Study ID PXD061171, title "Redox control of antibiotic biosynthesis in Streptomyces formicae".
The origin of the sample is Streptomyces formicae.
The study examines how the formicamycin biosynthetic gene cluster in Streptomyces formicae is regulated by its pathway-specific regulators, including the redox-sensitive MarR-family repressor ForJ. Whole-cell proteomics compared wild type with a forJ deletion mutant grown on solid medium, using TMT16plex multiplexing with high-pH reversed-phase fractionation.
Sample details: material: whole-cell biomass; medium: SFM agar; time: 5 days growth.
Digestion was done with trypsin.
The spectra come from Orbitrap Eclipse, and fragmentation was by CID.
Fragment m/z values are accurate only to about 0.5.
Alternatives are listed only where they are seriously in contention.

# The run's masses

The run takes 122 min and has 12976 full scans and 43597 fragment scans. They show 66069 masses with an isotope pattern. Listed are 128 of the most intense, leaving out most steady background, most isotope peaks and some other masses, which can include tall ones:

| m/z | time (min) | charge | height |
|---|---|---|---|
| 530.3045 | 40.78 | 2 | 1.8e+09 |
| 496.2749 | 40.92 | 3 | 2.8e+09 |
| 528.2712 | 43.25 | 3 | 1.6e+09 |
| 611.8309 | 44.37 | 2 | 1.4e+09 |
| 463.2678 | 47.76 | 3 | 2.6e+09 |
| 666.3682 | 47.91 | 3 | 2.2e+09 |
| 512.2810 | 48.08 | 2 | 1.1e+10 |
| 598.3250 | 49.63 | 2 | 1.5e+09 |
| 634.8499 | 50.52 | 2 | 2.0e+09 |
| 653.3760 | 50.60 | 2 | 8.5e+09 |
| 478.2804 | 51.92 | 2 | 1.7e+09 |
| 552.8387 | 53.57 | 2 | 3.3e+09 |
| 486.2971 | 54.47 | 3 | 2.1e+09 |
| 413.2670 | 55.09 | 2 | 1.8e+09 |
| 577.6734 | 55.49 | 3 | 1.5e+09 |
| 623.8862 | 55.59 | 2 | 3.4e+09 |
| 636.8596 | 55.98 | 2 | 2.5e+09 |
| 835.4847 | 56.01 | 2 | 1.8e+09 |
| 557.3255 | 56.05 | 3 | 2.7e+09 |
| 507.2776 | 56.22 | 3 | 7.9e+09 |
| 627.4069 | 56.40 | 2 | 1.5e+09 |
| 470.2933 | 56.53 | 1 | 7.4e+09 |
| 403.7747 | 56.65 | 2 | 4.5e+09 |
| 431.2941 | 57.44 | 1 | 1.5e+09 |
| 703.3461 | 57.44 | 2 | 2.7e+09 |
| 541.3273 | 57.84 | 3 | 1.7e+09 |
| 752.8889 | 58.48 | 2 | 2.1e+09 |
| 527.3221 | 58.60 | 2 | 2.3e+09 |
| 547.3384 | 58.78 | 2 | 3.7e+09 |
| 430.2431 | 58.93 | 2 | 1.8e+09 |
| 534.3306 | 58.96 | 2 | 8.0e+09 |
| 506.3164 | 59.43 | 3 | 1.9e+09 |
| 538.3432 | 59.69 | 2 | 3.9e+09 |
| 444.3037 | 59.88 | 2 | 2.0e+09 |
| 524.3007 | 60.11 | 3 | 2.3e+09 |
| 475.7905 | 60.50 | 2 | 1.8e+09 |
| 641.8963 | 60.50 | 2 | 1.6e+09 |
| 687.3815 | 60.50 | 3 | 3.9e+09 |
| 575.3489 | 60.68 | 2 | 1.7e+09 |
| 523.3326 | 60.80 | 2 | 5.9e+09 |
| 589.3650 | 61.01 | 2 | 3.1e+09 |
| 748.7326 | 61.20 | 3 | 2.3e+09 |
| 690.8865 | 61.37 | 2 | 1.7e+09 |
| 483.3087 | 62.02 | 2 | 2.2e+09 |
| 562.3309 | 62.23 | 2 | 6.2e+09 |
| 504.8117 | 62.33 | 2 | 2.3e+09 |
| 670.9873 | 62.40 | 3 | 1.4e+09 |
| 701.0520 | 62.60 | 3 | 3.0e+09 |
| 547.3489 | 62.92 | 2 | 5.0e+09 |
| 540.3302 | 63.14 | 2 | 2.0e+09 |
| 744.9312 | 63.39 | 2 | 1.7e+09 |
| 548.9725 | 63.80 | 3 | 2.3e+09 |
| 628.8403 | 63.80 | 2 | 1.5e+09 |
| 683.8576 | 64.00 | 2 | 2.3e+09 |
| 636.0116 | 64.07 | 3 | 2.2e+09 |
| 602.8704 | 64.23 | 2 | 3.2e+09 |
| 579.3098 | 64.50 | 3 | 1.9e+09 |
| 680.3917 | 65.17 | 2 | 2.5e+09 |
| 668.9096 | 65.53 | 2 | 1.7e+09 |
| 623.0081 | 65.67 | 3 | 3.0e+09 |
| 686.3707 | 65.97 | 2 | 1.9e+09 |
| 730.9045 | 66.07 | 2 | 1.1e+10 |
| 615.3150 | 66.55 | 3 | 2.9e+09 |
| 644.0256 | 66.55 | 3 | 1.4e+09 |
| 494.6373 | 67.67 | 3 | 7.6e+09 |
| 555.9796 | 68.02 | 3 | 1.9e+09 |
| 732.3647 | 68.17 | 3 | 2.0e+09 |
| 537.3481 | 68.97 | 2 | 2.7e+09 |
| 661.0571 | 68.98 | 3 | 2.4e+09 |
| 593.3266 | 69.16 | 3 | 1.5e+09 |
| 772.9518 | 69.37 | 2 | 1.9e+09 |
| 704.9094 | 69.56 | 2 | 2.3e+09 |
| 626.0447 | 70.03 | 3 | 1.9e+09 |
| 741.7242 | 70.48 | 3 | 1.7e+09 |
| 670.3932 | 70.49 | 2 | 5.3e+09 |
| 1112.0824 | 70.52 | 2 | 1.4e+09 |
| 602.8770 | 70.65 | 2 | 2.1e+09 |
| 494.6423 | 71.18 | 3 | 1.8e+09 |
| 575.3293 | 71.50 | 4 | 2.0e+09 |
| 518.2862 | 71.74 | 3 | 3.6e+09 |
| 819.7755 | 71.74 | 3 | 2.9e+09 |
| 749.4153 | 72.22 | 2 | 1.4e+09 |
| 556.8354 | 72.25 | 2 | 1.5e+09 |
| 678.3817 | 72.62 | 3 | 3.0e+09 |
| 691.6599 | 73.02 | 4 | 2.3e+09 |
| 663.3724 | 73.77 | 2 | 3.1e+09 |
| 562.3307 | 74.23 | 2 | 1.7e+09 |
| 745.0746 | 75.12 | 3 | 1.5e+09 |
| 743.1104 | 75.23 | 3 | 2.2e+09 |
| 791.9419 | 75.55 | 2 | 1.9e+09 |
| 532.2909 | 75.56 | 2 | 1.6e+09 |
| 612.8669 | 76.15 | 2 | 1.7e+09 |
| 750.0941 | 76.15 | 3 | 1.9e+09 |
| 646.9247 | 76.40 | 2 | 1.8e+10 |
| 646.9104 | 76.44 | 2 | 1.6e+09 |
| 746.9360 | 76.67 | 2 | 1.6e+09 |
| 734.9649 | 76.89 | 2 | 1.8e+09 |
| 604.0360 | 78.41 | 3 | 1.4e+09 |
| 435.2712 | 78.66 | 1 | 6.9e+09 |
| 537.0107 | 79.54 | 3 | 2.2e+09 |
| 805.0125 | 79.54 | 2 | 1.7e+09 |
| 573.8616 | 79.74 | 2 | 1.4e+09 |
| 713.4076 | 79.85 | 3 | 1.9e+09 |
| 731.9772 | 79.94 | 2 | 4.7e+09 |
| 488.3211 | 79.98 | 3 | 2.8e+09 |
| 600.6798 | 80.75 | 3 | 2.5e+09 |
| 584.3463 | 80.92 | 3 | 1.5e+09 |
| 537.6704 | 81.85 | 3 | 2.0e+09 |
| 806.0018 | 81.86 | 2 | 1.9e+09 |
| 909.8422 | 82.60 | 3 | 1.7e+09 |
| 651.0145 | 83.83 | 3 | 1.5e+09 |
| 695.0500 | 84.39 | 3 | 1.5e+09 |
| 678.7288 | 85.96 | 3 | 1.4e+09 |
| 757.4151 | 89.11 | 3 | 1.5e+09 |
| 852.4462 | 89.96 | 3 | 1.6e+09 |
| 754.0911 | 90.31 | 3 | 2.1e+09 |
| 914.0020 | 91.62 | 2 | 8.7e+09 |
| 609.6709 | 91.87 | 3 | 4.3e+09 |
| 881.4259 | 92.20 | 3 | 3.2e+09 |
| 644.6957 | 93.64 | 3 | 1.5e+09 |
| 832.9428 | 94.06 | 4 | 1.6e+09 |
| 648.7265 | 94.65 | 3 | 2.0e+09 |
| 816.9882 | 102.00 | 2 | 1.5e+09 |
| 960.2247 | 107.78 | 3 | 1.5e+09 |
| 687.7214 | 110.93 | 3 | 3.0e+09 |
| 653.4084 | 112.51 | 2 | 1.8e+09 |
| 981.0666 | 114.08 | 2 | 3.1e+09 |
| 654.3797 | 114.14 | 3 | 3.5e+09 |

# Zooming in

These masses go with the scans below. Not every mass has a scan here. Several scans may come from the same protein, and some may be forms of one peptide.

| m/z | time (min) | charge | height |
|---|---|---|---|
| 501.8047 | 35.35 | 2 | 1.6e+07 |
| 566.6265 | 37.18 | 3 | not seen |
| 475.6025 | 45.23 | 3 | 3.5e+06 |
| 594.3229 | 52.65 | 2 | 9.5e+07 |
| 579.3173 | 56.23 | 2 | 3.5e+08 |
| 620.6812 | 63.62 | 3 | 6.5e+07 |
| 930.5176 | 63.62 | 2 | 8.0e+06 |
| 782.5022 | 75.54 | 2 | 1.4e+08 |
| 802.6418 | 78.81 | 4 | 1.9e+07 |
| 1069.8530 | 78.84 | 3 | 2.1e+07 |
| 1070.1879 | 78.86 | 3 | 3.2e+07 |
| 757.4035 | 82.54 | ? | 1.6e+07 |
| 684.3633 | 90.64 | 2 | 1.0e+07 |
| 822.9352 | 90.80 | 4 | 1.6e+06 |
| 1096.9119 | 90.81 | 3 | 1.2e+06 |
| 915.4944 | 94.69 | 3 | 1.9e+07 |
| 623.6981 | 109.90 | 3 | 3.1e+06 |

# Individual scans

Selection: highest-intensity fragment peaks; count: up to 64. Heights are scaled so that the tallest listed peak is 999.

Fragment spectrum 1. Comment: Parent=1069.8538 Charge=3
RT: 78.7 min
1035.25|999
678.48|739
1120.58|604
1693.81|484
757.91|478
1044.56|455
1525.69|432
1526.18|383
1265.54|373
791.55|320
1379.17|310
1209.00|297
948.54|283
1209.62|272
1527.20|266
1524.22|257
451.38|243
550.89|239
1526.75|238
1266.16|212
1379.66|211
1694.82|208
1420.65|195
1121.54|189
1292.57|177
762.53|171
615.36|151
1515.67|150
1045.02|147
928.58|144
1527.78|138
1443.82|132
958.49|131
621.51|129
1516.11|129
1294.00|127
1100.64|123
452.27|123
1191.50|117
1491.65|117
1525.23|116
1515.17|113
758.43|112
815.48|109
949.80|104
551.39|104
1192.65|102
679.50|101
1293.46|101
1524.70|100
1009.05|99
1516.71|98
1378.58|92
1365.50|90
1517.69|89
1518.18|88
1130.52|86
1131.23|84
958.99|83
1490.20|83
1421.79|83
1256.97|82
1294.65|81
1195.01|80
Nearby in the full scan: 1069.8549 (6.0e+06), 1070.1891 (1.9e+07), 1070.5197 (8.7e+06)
Candidate: (tmtpro)-FYFGEGDATGAASDAGNGDGDHLGGLK(tmtpro)
Confidence: almost certain
Fragment annotation: 451.38 -> y1, 621.51 -> y3, 678.48 -> y4, 791.55 -> y5, 928.58 -> y6, 1100.64 -> y8, 550.89 -> y8++, 1443.82 -> y12, 757.91 -> y13++, 815.48 -> y14++, 958.49 -> y18++, 1009.05 -> y19++, 1044.56 -> y20++, 1130.52 -> y22++, 1195.01 -> y23++, 1378.58 -> y26++, 615.36 -> b2, 762.53 -> b3, 948.54 -> b5, 1120.58 -> b7, 1191.50 -> b8, 1292.57 -> b9, 1420.65 -> b11, 1491.65 -> b12, 1693.81 -> b14, 1209.00 -> b22++, 1265.54 -> b23++, 1294.00 -> b24++, 679.50 -> y4 isotope, 1121.54 -> b7 isotope, 1192.65 -> b8 isotope, 1293.46 -> b9 isotope, 1421.79 -> b11 isotope, 1694.82 -> b14 isotope

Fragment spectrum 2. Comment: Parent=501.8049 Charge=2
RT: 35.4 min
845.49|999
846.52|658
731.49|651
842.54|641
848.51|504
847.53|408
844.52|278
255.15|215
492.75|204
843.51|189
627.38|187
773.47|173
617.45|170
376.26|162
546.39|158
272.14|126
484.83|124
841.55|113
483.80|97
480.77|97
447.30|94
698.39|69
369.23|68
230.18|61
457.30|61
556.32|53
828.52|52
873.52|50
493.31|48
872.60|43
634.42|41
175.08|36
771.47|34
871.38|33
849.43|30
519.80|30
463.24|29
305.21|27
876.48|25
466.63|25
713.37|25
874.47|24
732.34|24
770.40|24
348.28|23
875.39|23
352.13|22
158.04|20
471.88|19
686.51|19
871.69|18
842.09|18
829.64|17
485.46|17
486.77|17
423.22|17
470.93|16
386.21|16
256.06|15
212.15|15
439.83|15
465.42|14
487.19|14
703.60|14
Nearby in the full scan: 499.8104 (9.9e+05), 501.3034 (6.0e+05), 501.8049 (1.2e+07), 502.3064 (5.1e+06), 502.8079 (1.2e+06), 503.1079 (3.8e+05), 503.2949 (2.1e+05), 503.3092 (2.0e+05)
Candidate: (tmtpro)-AAVANPR
Confidence: almost certain
Fragment annotation: 175.08 -> y1, 272.14 -> y2, 386.21 -> y3, 457.30 -> y4, 556.32 -> y5, 627.38 -> y6, 376.26 -> b1, 447.30 -> b2, 546.39 -> b3, 617.45 -> b4, 731.49 -> b5, 828.52 -> b6, 158.04 -> y1-NH3, 255.15 -> y2-NH3, 369.23 -> y3-NH3, 713.37 -> b5-H2O, 348.28 -> a1, 492.75 -> prec-H2O++, 732.34 -> b5 isotope, 829.64 -> b6 isotope

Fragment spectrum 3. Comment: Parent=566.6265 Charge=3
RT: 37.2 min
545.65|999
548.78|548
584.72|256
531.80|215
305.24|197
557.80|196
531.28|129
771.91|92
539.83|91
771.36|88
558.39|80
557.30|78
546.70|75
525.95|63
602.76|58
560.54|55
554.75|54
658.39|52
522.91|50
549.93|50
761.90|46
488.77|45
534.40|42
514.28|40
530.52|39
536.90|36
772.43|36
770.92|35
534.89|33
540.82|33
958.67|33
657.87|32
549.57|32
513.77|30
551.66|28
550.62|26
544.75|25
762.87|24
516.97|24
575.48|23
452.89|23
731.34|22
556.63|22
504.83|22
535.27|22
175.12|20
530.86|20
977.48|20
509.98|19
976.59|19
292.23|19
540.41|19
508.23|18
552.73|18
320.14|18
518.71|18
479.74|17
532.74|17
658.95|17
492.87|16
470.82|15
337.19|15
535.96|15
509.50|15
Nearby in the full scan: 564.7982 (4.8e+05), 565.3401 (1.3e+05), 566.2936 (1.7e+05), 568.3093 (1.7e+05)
Candidate: no reliable match

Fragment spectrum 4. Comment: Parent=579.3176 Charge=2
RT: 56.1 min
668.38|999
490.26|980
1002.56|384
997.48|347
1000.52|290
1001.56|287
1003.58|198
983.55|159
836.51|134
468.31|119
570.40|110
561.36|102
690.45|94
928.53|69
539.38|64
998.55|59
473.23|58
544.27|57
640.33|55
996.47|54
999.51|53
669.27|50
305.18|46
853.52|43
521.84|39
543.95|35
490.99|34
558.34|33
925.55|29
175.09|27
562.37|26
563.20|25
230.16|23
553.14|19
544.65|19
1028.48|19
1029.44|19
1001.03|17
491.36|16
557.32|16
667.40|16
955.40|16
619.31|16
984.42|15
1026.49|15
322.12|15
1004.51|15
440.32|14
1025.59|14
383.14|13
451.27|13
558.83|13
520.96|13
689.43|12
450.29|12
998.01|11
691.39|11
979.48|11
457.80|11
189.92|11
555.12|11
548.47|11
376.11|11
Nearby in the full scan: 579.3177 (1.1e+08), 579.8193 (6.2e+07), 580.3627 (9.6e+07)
Candidate: (tmtpro)-YAEPAFR
Confidence: almost certain
Fragment annotation: 175.09 -> y1, 490.26 -> y4, 690.45 -> y6, 468.31 -> b1, 539.38 -> b2, 668.38 -> b3, 836.51 -> b5, 983.55 -> b6, 305.18 -> y2-NH3, 473.23 -> y4-NH3, 640.33 -> a3, 570.40 -> prec-H2O++, 669.27 -> b3 isotope, 691.39 -> y6 isotope, 984.42 -> b6 isotope

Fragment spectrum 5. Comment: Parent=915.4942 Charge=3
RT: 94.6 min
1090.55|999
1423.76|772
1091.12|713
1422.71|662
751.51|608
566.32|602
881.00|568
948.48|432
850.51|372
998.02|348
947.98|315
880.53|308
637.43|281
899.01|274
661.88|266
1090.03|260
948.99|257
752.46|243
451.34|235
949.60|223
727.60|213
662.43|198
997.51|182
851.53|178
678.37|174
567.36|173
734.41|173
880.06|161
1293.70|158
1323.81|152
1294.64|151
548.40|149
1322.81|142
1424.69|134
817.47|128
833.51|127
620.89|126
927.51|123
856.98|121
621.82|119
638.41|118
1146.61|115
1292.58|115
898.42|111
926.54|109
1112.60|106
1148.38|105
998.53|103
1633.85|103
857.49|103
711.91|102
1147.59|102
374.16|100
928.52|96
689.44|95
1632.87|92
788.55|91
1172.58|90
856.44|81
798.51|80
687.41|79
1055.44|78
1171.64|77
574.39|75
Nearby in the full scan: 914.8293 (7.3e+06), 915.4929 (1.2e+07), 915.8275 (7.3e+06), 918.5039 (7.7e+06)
Candidate: (tmtpro)-LGVDVENDFEPIYVVNADK(tmtpro)
Confidence: almost certain
Fragment annotation: 451.34 -> y1, 566.32 -> y2, 637.43 -> y3, 751.51 -> y4, 850.51 -> y5, 949.60 -> y6, 1112.60 -> y7, 1322.81 -> y9, 661.88 -> y9++, 857.49 -> y12++, 574.39 -> b3, 689.44 -> b4, 788.55 -> b5, 1146.61 -> b8, 1293.70 -> b9, 1422.71 -> b10, 711.91 -> b10++, 1632.87 -> b12, 898.42 -> b13++, 948.48 -> b14++, 998.02 -> b15++, 1090.55 -> b17++, 548.40 -> y2-H2O, 734.41 -> y4-NH3, 833.51 -> y5-NH3, 567.36 -> y2 isotope, 638.41 -> y3 isotope, 752.46 -> y4 isotope, 851.53 -> y5 isotope, 1294.64 -> b9 isotope, 1633.85 -> b12 isotope

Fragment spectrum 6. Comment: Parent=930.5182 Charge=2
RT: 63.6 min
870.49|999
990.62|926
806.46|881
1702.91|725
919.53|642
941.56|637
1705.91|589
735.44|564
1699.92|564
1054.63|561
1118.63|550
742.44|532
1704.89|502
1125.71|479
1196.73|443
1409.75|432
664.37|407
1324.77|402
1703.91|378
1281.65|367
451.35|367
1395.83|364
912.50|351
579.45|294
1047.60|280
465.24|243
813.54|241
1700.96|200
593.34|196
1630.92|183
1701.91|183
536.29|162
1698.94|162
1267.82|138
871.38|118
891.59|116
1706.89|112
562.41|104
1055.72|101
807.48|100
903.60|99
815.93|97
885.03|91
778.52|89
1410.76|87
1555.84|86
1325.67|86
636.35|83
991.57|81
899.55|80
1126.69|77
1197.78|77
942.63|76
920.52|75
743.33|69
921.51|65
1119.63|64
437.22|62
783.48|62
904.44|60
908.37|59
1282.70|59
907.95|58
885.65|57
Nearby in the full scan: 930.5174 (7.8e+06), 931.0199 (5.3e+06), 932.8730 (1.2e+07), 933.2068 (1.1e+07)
Candidate: (tmtpro)-C(cam)AGAAALAGAYQK(tmtpro)
Confidence: almost certain
Fragment annotation: 451.35 -> y1, 579.45 -> y2, 742.44 -> y3, 813.54 -> y4, 870.49 -> y5, 941.56 -> y6, 1054.63 -> y7, 1125.71 -> y8, 1196.73 -> y9, 1267.82 -> y10, 1324.77 -> y11, 1395.83 -> y12, 465.24 -> b1, 536.29 -> b2, 593.34 -> b3, 664.37 -> b4, 735.44 -> b5, 806.46 -> b6, 919.53 -> b7, 990.62 -> b8, 1047.60 -> b9, 1118.63 -> b10, 1281.65 -> b11, 1409.75 -> b12, 562.41 -> y2-NH3, 437.22 -> a1, 636.35 -> a4, 743.33 -> y3 isotope, 807.48 -> b6 isotope, 871.38 -> y5 isotope, 920.52 -> b7 isotope, 942.63 -> y6 isotope, 991.57 -> b8 isotope, 1055.72 -> y7 isotope, 1119.63 -> b10 isotope, 1126.69 -> y8 isotope, 1197.78 -> y9 isotope, 1282.70 -> b11 isotope, 1325.67 -> y11 isotope, 1410.76 -> b12 isotope

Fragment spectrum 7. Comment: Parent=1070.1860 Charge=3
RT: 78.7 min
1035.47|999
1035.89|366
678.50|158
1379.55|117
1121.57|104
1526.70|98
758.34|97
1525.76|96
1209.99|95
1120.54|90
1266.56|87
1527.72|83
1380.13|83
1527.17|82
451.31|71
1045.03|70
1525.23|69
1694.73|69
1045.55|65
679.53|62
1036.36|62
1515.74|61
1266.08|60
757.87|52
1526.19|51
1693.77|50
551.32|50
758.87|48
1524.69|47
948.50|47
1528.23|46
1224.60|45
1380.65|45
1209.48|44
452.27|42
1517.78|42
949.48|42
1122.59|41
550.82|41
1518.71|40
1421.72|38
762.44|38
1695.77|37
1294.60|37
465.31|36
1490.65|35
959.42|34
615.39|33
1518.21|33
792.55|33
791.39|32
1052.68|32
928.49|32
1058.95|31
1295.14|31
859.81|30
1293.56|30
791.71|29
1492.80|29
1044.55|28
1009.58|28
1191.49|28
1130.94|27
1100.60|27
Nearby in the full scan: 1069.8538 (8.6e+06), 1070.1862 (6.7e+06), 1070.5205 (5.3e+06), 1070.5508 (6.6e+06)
Against scan 1, this peptide measures about 1.00 Da heavier. The peaks in common include that scan's y1, y4, y6, y8, y8++, y13++, y20++ and y22++.
Candidate: (tmtpro)-FYFGEGDATGAASDAGN(deam)GDGDHLGGLK(tmtpro)
Confidence: more likely than not
Fragment annotation: 451.31 -> y1, 678.50 -> y4, 928.49 -> y6, 1100.60 -> y8, 550.82 -> y8++, 1515.74 -> y13, 758.34 -> y13++, 1009.58 -> y19++, 1045.03 -> y20++, 1130.94 -> y22++, 615.39 -> b2, 762.44 -> b3, 948.50 -> b5, 1120.54 -> b7, 1191.49 -> b8, 1693.77 -> b14, 1209.99 -> b22++, 1266.08 -> b23++, 1294.60 -> b24++, 1035.89 -> y20-H2O++, 1379.55 -> b26++ or y26++, 679.53 -> y4 isotope

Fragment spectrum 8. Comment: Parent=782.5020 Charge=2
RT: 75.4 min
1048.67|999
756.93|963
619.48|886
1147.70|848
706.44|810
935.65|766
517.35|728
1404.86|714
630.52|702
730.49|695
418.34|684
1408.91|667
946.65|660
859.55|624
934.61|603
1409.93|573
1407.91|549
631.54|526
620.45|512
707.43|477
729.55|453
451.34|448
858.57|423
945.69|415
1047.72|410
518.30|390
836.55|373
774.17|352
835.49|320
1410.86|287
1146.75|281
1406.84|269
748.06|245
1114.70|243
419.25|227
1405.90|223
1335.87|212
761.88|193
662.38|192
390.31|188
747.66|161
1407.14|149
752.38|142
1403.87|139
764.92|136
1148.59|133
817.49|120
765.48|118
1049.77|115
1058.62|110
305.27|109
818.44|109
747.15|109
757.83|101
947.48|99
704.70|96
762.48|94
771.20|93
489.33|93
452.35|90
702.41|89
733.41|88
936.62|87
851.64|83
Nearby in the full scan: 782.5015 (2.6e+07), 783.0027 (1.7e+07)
Candidate: (tmtpro)-LVIVESPAK(tmtpro)
Confidence: almost certain
Fragment annotation: 451.34 -> y1, 619.48 -> y3, 706.44 -> y4, 835.49 -> y5, 934.61 -> y6, 1047.72 -> y7, 1146.75 -> y8, 418.34 -> b1, 517.35 -> b2, 630.52 -> b3, 729.55 -> b4, 858.57 -> b5, 945.69 -> b6, 817.49 -> y5-H2O, 390.31 -> a1, 489.33 -> a2, 419.25 -> b1 isotope, 452.35 -> y1 isotope, 707.43 -> y4 isotope

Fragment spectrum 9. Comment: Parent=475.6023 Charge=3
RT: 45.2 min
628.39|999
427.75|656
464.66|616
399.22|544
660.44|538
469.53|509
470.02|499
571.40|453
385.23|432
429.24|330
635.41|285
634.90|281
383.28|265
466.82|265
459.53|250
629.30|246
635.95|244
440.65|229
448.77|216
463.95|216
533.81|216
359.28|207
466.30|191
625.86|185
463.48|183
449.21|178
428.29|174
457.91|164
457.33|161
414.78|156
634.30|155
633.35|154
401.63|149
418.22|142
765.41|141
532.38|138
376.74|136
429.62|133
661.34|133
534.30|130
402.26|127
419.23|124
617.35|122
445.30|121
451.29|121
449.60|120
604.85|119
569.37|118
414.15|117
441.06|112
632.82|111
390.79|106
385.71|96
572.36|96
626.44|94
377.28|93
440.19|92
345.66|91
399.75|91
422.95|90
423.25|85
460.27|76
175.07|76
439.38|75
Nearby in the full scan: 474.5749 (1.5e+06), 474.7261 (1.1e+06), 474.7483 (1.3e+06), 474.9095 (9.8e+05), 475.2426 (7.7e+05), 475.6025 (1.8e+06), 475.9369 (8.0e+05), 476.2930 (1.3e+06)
Candidate: (tmtpro)-LNQHGPDAIR
Confidence: almost certain
Fragment annotation: 175.07 -> y1, 359.28 -> y3, 571.40 -> y5, 628.39 -> y6, 765.41 -> y7, 383.28 -> y7++, 418.22 -> b1, 532.38 -> b2, 660.44 -> b3, 399.22 -> b4++, 427.75 -> b5++, 533.81 -> b7++, 569.37 -> b8++, 625.86 -> b9++, 470.02 -> prec-H2O+++, 572.36 -> y5 isotope, 629.30 -> y6 isotope, 661.34 -> b3 isotope

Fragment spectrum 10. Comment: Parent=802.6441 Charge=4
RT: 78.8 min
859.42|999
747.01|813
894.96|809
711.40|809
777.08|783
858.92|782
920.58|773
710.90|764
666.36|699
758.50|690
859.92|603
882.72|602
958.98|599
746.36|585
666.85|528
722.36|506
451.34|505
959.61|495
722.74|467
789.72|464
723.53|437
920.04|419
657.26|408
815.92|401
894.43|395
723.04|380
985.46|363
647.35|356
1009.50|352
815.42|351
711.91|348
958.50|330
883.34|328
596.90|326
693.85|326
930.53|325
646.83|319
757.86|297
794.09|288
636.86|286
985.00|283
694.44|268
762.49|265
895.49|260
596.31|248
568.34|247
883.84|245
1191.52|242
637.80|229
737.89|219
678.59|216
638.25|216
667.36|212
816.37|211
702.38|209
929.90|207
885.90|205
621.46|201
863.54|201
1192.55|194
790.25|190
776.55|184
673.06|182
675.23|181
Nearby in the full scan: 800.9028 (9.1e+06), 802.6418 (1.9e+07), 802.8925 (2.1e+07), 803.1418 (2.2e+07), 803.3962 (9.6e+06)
Same neutral mass as scan 1, in a different charge state and at about the same time. Recurring here: scan 1's b3, b8, y1, y3, y4, y13++, y14++ and y18++.
Candidate: (tmtpro)-FYFGEGDATGAASDAGNGDGDHLGGLK(tmtpro)
Confidence: almost certain
Fragment annotation: 451.34 -> y1, 621.46 -> y3, 678.59 -> y4, 636.86 -> y10++, 757.86 -> y13++, 815.42 -> y14++, 858.92 -> y15++, 894.43 -> y16++, 929.90 -> y17++, 958.50 -> y18++, 673.06 -> y19+++, 762.49 -> b3, 1191.52 -> b8, 790.25 -> b13++, 883.34 -> b15++, 1192.55 -> b8 isotope

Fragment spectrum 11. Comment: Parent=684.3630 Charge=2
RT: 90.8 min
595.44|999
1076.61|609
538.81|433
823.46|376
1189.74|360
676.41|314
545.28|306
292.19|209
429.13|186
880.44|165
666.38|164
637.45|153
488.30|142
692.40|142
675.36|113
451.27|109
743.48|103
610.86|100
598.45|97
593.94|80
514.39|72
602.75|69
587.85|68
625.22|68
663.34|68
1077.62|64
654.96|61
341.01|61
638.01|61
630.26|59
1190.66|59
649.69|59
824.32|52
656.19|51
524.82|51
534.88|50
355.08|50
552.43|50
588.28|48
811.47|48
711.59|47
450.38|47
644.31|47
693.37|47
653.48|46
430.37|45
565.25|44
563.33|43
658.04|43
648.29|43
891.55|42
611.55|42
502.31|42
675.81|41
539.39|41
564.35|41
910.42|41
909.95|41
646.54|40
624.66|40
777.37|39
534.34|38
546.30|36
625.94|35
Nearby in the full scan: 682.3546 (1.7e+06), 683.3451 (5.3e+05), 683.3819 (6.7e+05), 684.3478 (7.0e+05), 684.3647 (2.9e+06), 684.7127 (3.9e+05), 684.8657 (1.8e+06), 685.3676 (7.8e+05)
Candidate: (tmtpro)-EEIFGPVLC(cam)
Confidence: highly likely
Fragment annotation: 292.19 -> y2, 488.30 -> y4, 545.28 -> y5, 692.40 -> y6, 563.33 -> b2, 676.41 -> b3, 823.46 -> b4, 880.44 -> b5, 1076.61 -> b7, 1189.74 -> b8, 675.36 -> prec-H2O++, 693.37 -> y6 isotope, 824.32 -> b4 isotope, 1077.62 -> b7 isotope, 1190.66 -> b8 isotope

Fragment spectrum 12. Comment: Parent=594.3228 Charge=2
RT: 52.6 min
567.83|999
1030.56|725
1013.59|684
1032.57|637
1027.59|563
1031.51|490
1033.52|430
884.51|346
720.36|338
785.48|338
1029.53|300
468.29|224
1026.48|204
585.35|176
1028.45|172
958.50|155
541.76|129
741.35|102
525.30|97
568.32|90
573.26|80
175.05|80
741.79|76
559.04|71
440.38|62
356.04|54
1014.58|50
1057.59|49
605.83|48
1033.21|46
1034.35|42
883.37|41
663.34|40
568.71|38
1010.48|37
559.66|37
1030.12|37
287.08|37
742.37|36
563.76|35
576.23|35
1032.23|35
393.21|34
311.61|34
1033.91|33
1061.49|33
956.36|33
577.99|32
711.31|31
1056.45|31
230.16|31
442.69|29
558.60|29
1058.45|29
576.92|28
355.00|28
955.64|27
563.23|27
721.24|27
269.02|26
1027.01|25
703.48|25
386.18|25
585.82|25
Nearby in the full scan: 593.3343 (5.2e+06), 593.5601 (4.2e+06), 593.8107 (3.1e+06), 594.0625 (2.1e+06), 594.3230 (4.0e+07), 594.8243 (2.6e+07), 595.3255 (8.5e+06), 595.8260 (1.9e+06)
Candidate: (tmtpro)-YGPYVER
Confidence: almost certain
Fragment annotation: 175.05 -> y1, 663.34 -> y5, 720.36 -> y6, 468.29 -> b1, 525.30 -> b2, 785.48 -> b4, 884.51 -> b5, 1013.59 -> b6, 287.08 -> y2-NH3, 386.18 -> y3-NH3, 440.38 -> a1, 585.35 -> prec-H2O++, 721.24 -> y6 isotope, 1014.58 -> b6 isotope

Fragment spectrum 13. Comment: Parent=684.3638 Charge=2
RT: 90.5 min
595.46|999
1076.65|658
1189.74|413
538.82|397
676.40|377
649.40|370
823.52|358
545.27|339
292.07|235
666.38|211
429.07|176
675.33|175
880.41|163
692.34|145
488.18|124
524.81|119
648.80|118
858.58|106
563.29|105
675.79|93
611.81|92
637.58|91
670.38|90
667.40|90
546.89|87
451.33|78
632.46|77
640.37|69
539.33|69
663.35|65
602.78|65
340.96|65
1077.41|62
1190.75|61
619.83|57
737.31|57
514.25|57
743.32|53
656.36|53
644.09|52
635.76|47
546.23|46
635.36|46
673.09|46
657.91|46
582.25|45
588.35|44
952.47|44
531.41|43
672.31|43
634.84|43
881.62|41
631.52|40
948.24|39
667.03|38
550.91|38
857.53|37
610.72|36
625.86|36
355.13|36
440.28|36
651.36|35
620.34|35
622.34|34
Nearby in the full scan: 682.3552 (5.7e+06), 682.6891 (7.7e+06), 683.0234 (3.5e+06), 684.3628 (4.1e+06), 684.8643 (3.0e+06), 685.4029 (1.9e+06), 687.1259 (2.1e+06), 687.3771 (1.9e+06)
Same precursor as scan 11 and at about the same time. Shared peaks include scan 11's b4, b5, b7, b8, y2, y4, y5 and y6.
Candidate: (tmtpro)-EEIFGPVLC(cam)
Confidence: highly likely
Fragment annotation: 292.07 -> y2, 488.18 -> y4, 545.27 -> y5, 692.34 -> y6, 563.29 -> b2, 676.40 -> b3, 823.52 -> b4, 880.41 -> b5, 1076.65 -> b7, 1189.74 -> b8, 675.33 -> prec-H2O++, 546.23 -> y5 isotope, 1190.75 -> b8 isotope

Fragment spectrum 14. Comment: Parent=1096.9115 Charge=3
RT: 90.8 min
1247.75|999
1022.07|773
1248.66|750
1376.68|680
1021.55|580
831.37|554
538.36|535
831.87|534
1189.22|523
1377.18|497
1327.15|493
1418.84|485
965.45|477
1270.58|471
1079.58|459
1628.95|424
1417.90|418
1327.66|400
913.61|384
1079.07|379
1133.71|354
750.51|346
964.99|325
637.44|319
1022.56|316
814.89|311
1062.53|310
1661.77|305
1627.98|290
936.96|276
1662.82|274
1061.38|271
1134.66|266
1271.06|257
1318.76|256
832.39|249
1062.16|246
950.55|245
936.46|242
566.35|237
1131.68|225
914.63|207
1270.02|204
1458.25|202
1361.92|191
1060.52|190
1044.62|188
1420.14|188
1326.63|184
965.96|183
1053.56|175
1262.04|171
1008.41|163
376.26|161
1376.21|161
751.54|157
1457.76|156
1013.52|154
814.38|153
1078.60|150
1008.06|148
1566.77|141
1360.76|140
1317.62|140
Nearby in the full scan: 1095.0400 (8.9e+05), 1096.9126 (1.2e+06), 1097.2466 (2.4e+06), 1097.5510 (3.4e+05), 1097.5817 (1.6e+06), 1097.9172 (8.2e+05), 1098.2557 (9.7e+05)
Candidate: (tmtpro)-APEGHTYAWTENPLGINGYYLVSK(tmtpro)
Confidence: almost certain
Fragment annotation: 538.36 -> y2, 637.44 -> y3, 750.51 -> y4, 913.61 -> y5, 1133.71 -> y7, 1247.75 -> y8, 1360.76 -> y9, 1417.90 -> y10, 1627.98 -> y12, 814.89 -> y12++, 1079.58 -> y16++, 376.26 -> b1, 1060.52 -> b7, 1131.68 -> b8, 566.35 -> b8++, 1317.62 -> b9, 1418.84 -> b10, 1661.77 -> b12, 831.37 -> b12++, 936.96 -> b14++, 965.45 -> b15++, 1021.55 -> b16++, 1078.60 -> b17++, 1270.58 -> b20++, 1327.15 -> b21++, 1376.68 -> b22++, 1420.14 -> b23++, 751.54 -> y4 isotope, 914.63 -> y5 isotope, 1134.66 -> y7 isotope, 1248.66 -> y8 isotope, 1662.82 -> b12 isotope

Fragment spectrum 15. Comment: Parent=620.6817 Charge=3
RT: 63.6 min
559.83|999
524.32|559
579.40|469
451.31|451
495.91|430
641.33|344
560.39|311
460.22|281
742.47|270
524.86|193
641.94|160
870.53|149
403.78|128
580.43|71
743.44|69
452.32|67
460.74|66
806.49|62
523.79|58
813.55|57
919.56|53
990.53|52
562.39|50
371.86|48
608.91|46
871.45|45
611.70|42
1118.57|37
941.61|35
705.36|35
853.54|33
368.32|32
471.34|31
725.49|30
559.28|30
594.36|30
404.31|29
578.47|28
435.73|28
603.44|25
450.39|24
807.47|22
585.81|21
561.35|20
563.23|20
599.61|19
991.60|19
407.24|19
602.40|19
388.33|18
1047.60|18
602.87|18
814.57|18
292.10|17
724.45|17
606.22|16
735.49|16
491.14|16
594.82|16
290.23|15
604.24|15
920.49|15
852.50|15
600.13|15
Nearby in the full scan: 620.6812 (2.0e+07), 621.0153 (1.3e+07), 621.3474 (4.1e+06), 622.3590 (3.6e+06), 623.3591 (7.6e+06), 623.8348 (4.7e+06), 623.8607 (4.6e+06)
Same neutral mass as scan 6, at another charge and at about the same time. Recurring here: scan 6's b9, b10, y1, y2, y3, y4, y5 and y6.
Candidate: (tmtpro)-C(cam)AGAAALAGAYQK(tmtpro)
Confidence: almost certain
Fragment annotation: 451.31 -> y1, 579.40 -> y2, 742.47 -> y3, 371.86 -> y3++, 813.55 -> y4, 870.53 -> y5, 435.73 -> y5++, 941.61 -> y6, 471.34 -> y6++, 806.49 -> b6, 403.78 -> b6++, 919.56 -> b7, 460.22 -> b7++, 990.53 -> b8, 495.91 -> b8++, 1047.60 -> b9, 524.32 -> b9++, 1118.57 -> b10, 559.83 -> b10++, 641.33 -> b11++, 705.36 -> b12++, 562.39 -> y2-NH3, 725.49 -> y3-NH3, 853.54 -> y5-NH3, 452.32 -> y1 isotope, 563.23 -> y2-NH3 isotope, 580.43 -> y2 isotope, 743.44 -> y3 isotope, 807.47 -> b6 isotope, 814.57 -> y4 isotope, 871.45 -> y5 isotope, 920.49 -> b7 isotope, 991.60 -> b8 isotope

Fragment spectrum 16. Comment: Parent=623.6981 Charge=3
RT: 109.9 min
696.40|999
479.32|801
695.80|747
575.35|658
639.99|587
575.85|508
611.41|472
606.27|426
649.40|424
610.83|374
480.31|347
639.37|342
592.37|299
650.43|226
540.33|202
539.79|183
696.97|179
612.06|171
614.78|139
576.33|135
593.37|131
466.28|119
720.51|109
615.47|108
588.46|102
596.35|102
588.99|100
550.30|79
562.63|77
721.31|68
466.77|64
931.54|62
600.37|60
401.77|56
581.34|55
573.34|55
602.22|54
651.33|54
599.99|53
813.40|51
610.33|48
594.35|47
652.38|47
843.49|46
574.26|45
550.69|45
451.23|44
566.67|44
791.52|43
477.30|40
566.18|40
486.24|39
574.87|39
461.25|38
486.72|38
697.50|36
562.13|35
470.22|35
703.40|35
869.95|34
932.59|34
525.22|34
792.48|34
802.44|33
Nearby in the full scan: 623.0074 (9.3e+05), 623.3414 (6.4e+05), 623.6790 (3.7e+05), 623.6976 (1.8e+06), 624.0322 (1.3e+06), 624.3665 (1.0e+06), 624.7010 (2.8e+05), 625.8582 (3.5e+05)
Candidate: (tmtpro)-GLEVVEFAAGIPHLL
Confidence: almost certain
Fragment annotation: 479.32 -> y4, 592.37 -> y5, 649.40 -> y6, 720.51 -> y7, 791.52 -> y8, 703.40 -> b4, 802.44 -> b5, 931.54 -> b6, 539.79 -> b7++, 575.35 -> b8++, 610.83 -> b9++, 639.37 -> b10++, 696.40 -> b11++, 480.31 -> y4 isotope, 593.37 -> y5 isotope, 650.43 -> y6 isotope, 932.59 -> b6 isotope

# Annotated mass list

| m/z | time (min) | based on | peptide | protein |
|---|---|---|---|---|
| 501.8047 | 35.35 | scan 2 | (tmtpro)-AAVANPR | topA |
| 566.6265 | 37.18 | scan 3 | unknown | - |
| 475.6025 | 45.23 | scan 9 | (tmtpro)-LNQHGPDAIR | methylmalonate-semialdehyde dehydrogenase (CoA acylating) (A0A291QM61) |
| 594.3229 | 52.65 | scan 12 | (tmtpro)-YGPYVER | topA |
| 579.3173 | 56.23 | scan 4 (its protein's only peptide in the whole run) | (tmtpro)-YAEPAFR | ThuA domain-containing protein (A0ABY3WM99) (rests on one peptide) |
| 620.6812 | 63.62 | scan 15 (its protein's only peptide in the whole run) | (tmtpro)-C(cam)AGAAALAGAYQK(tmtpro) | Chitinase (A0A291QK63) (rests on one peptide) |
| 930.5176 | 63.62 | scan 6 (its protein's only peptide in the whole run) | (tmtpro)-C(cam)AGAAALAGAYQK(tmtpro) | Chitinase (A0A291QK63) (rests on one peptide) |
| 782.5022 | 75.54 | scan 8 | (tmtpro)-LVIVESPAK(tmtpro) | topA |
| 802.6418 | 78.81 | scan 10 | (tmtpro)-FYFGEGDATGAASDAGNGDGDHLGGLK(tmtpro) | topA |
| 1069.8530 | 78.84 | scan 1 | (tmtpro)-FYFGEGDATGAASDAGNGDGDHLGGLK(tmtpro) | topA |
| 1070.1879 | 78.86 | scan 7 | (tmtpro)-FYFGEGDATGAASDAGN(deam)GDGDHLGGLK(tmtpro) (uncertain) | topA, if the peptide is right |
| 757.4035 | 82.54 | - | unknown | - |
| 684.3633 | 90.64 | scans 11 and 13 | (tmtpro)-EEIFGPVLC(cam) | methylmalonate-semialdehyde dehydrogenase (CoA acylating) (A0A291QM61) |
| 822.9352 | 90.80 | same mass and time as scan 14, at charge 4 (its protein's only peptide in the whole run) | (tmtpro)-APEGHTYAWTENPLGINGYYLVSK(tmtpro) | nuoD (rests on one peptide) |
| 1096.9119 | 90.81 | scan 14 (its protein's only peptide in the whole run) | (tmtpro)-APEGHTYAWTENPLGINGYYLVSK(tmtpro) | nuoD (rests on one peptide) |
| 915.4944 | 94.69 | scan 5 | (tmtpro)-LGVDVENDFEPIYVVNADK(tmtpro) | topA |
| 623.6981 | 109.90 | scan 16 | (tmtpro)-GLEVVEFAAGIPHLL | methylmalonate-semialdehyde dehydrogenase (CoA acylating) (A0A291QM61) |

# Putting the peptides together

- Scans 1, 2, 5, 8, 10 and 12: 5 peptides of DNA topoisomerase 1 (topA, A0A291QD26). These scans cover residues 14-22, 64-82, 141-147, 593-619 and 649-655 of its 947 residues. Scan 7 may belong here too.
- Scans 9, 11, 13 and 16: 3 peptides of methylmalonate-semialdehyde dehydrogenase (CoA acylating) (KY5_7614, A0A291QM61). These scans cover residues 106-120, 383-391 and 462-471 of its 499 residues.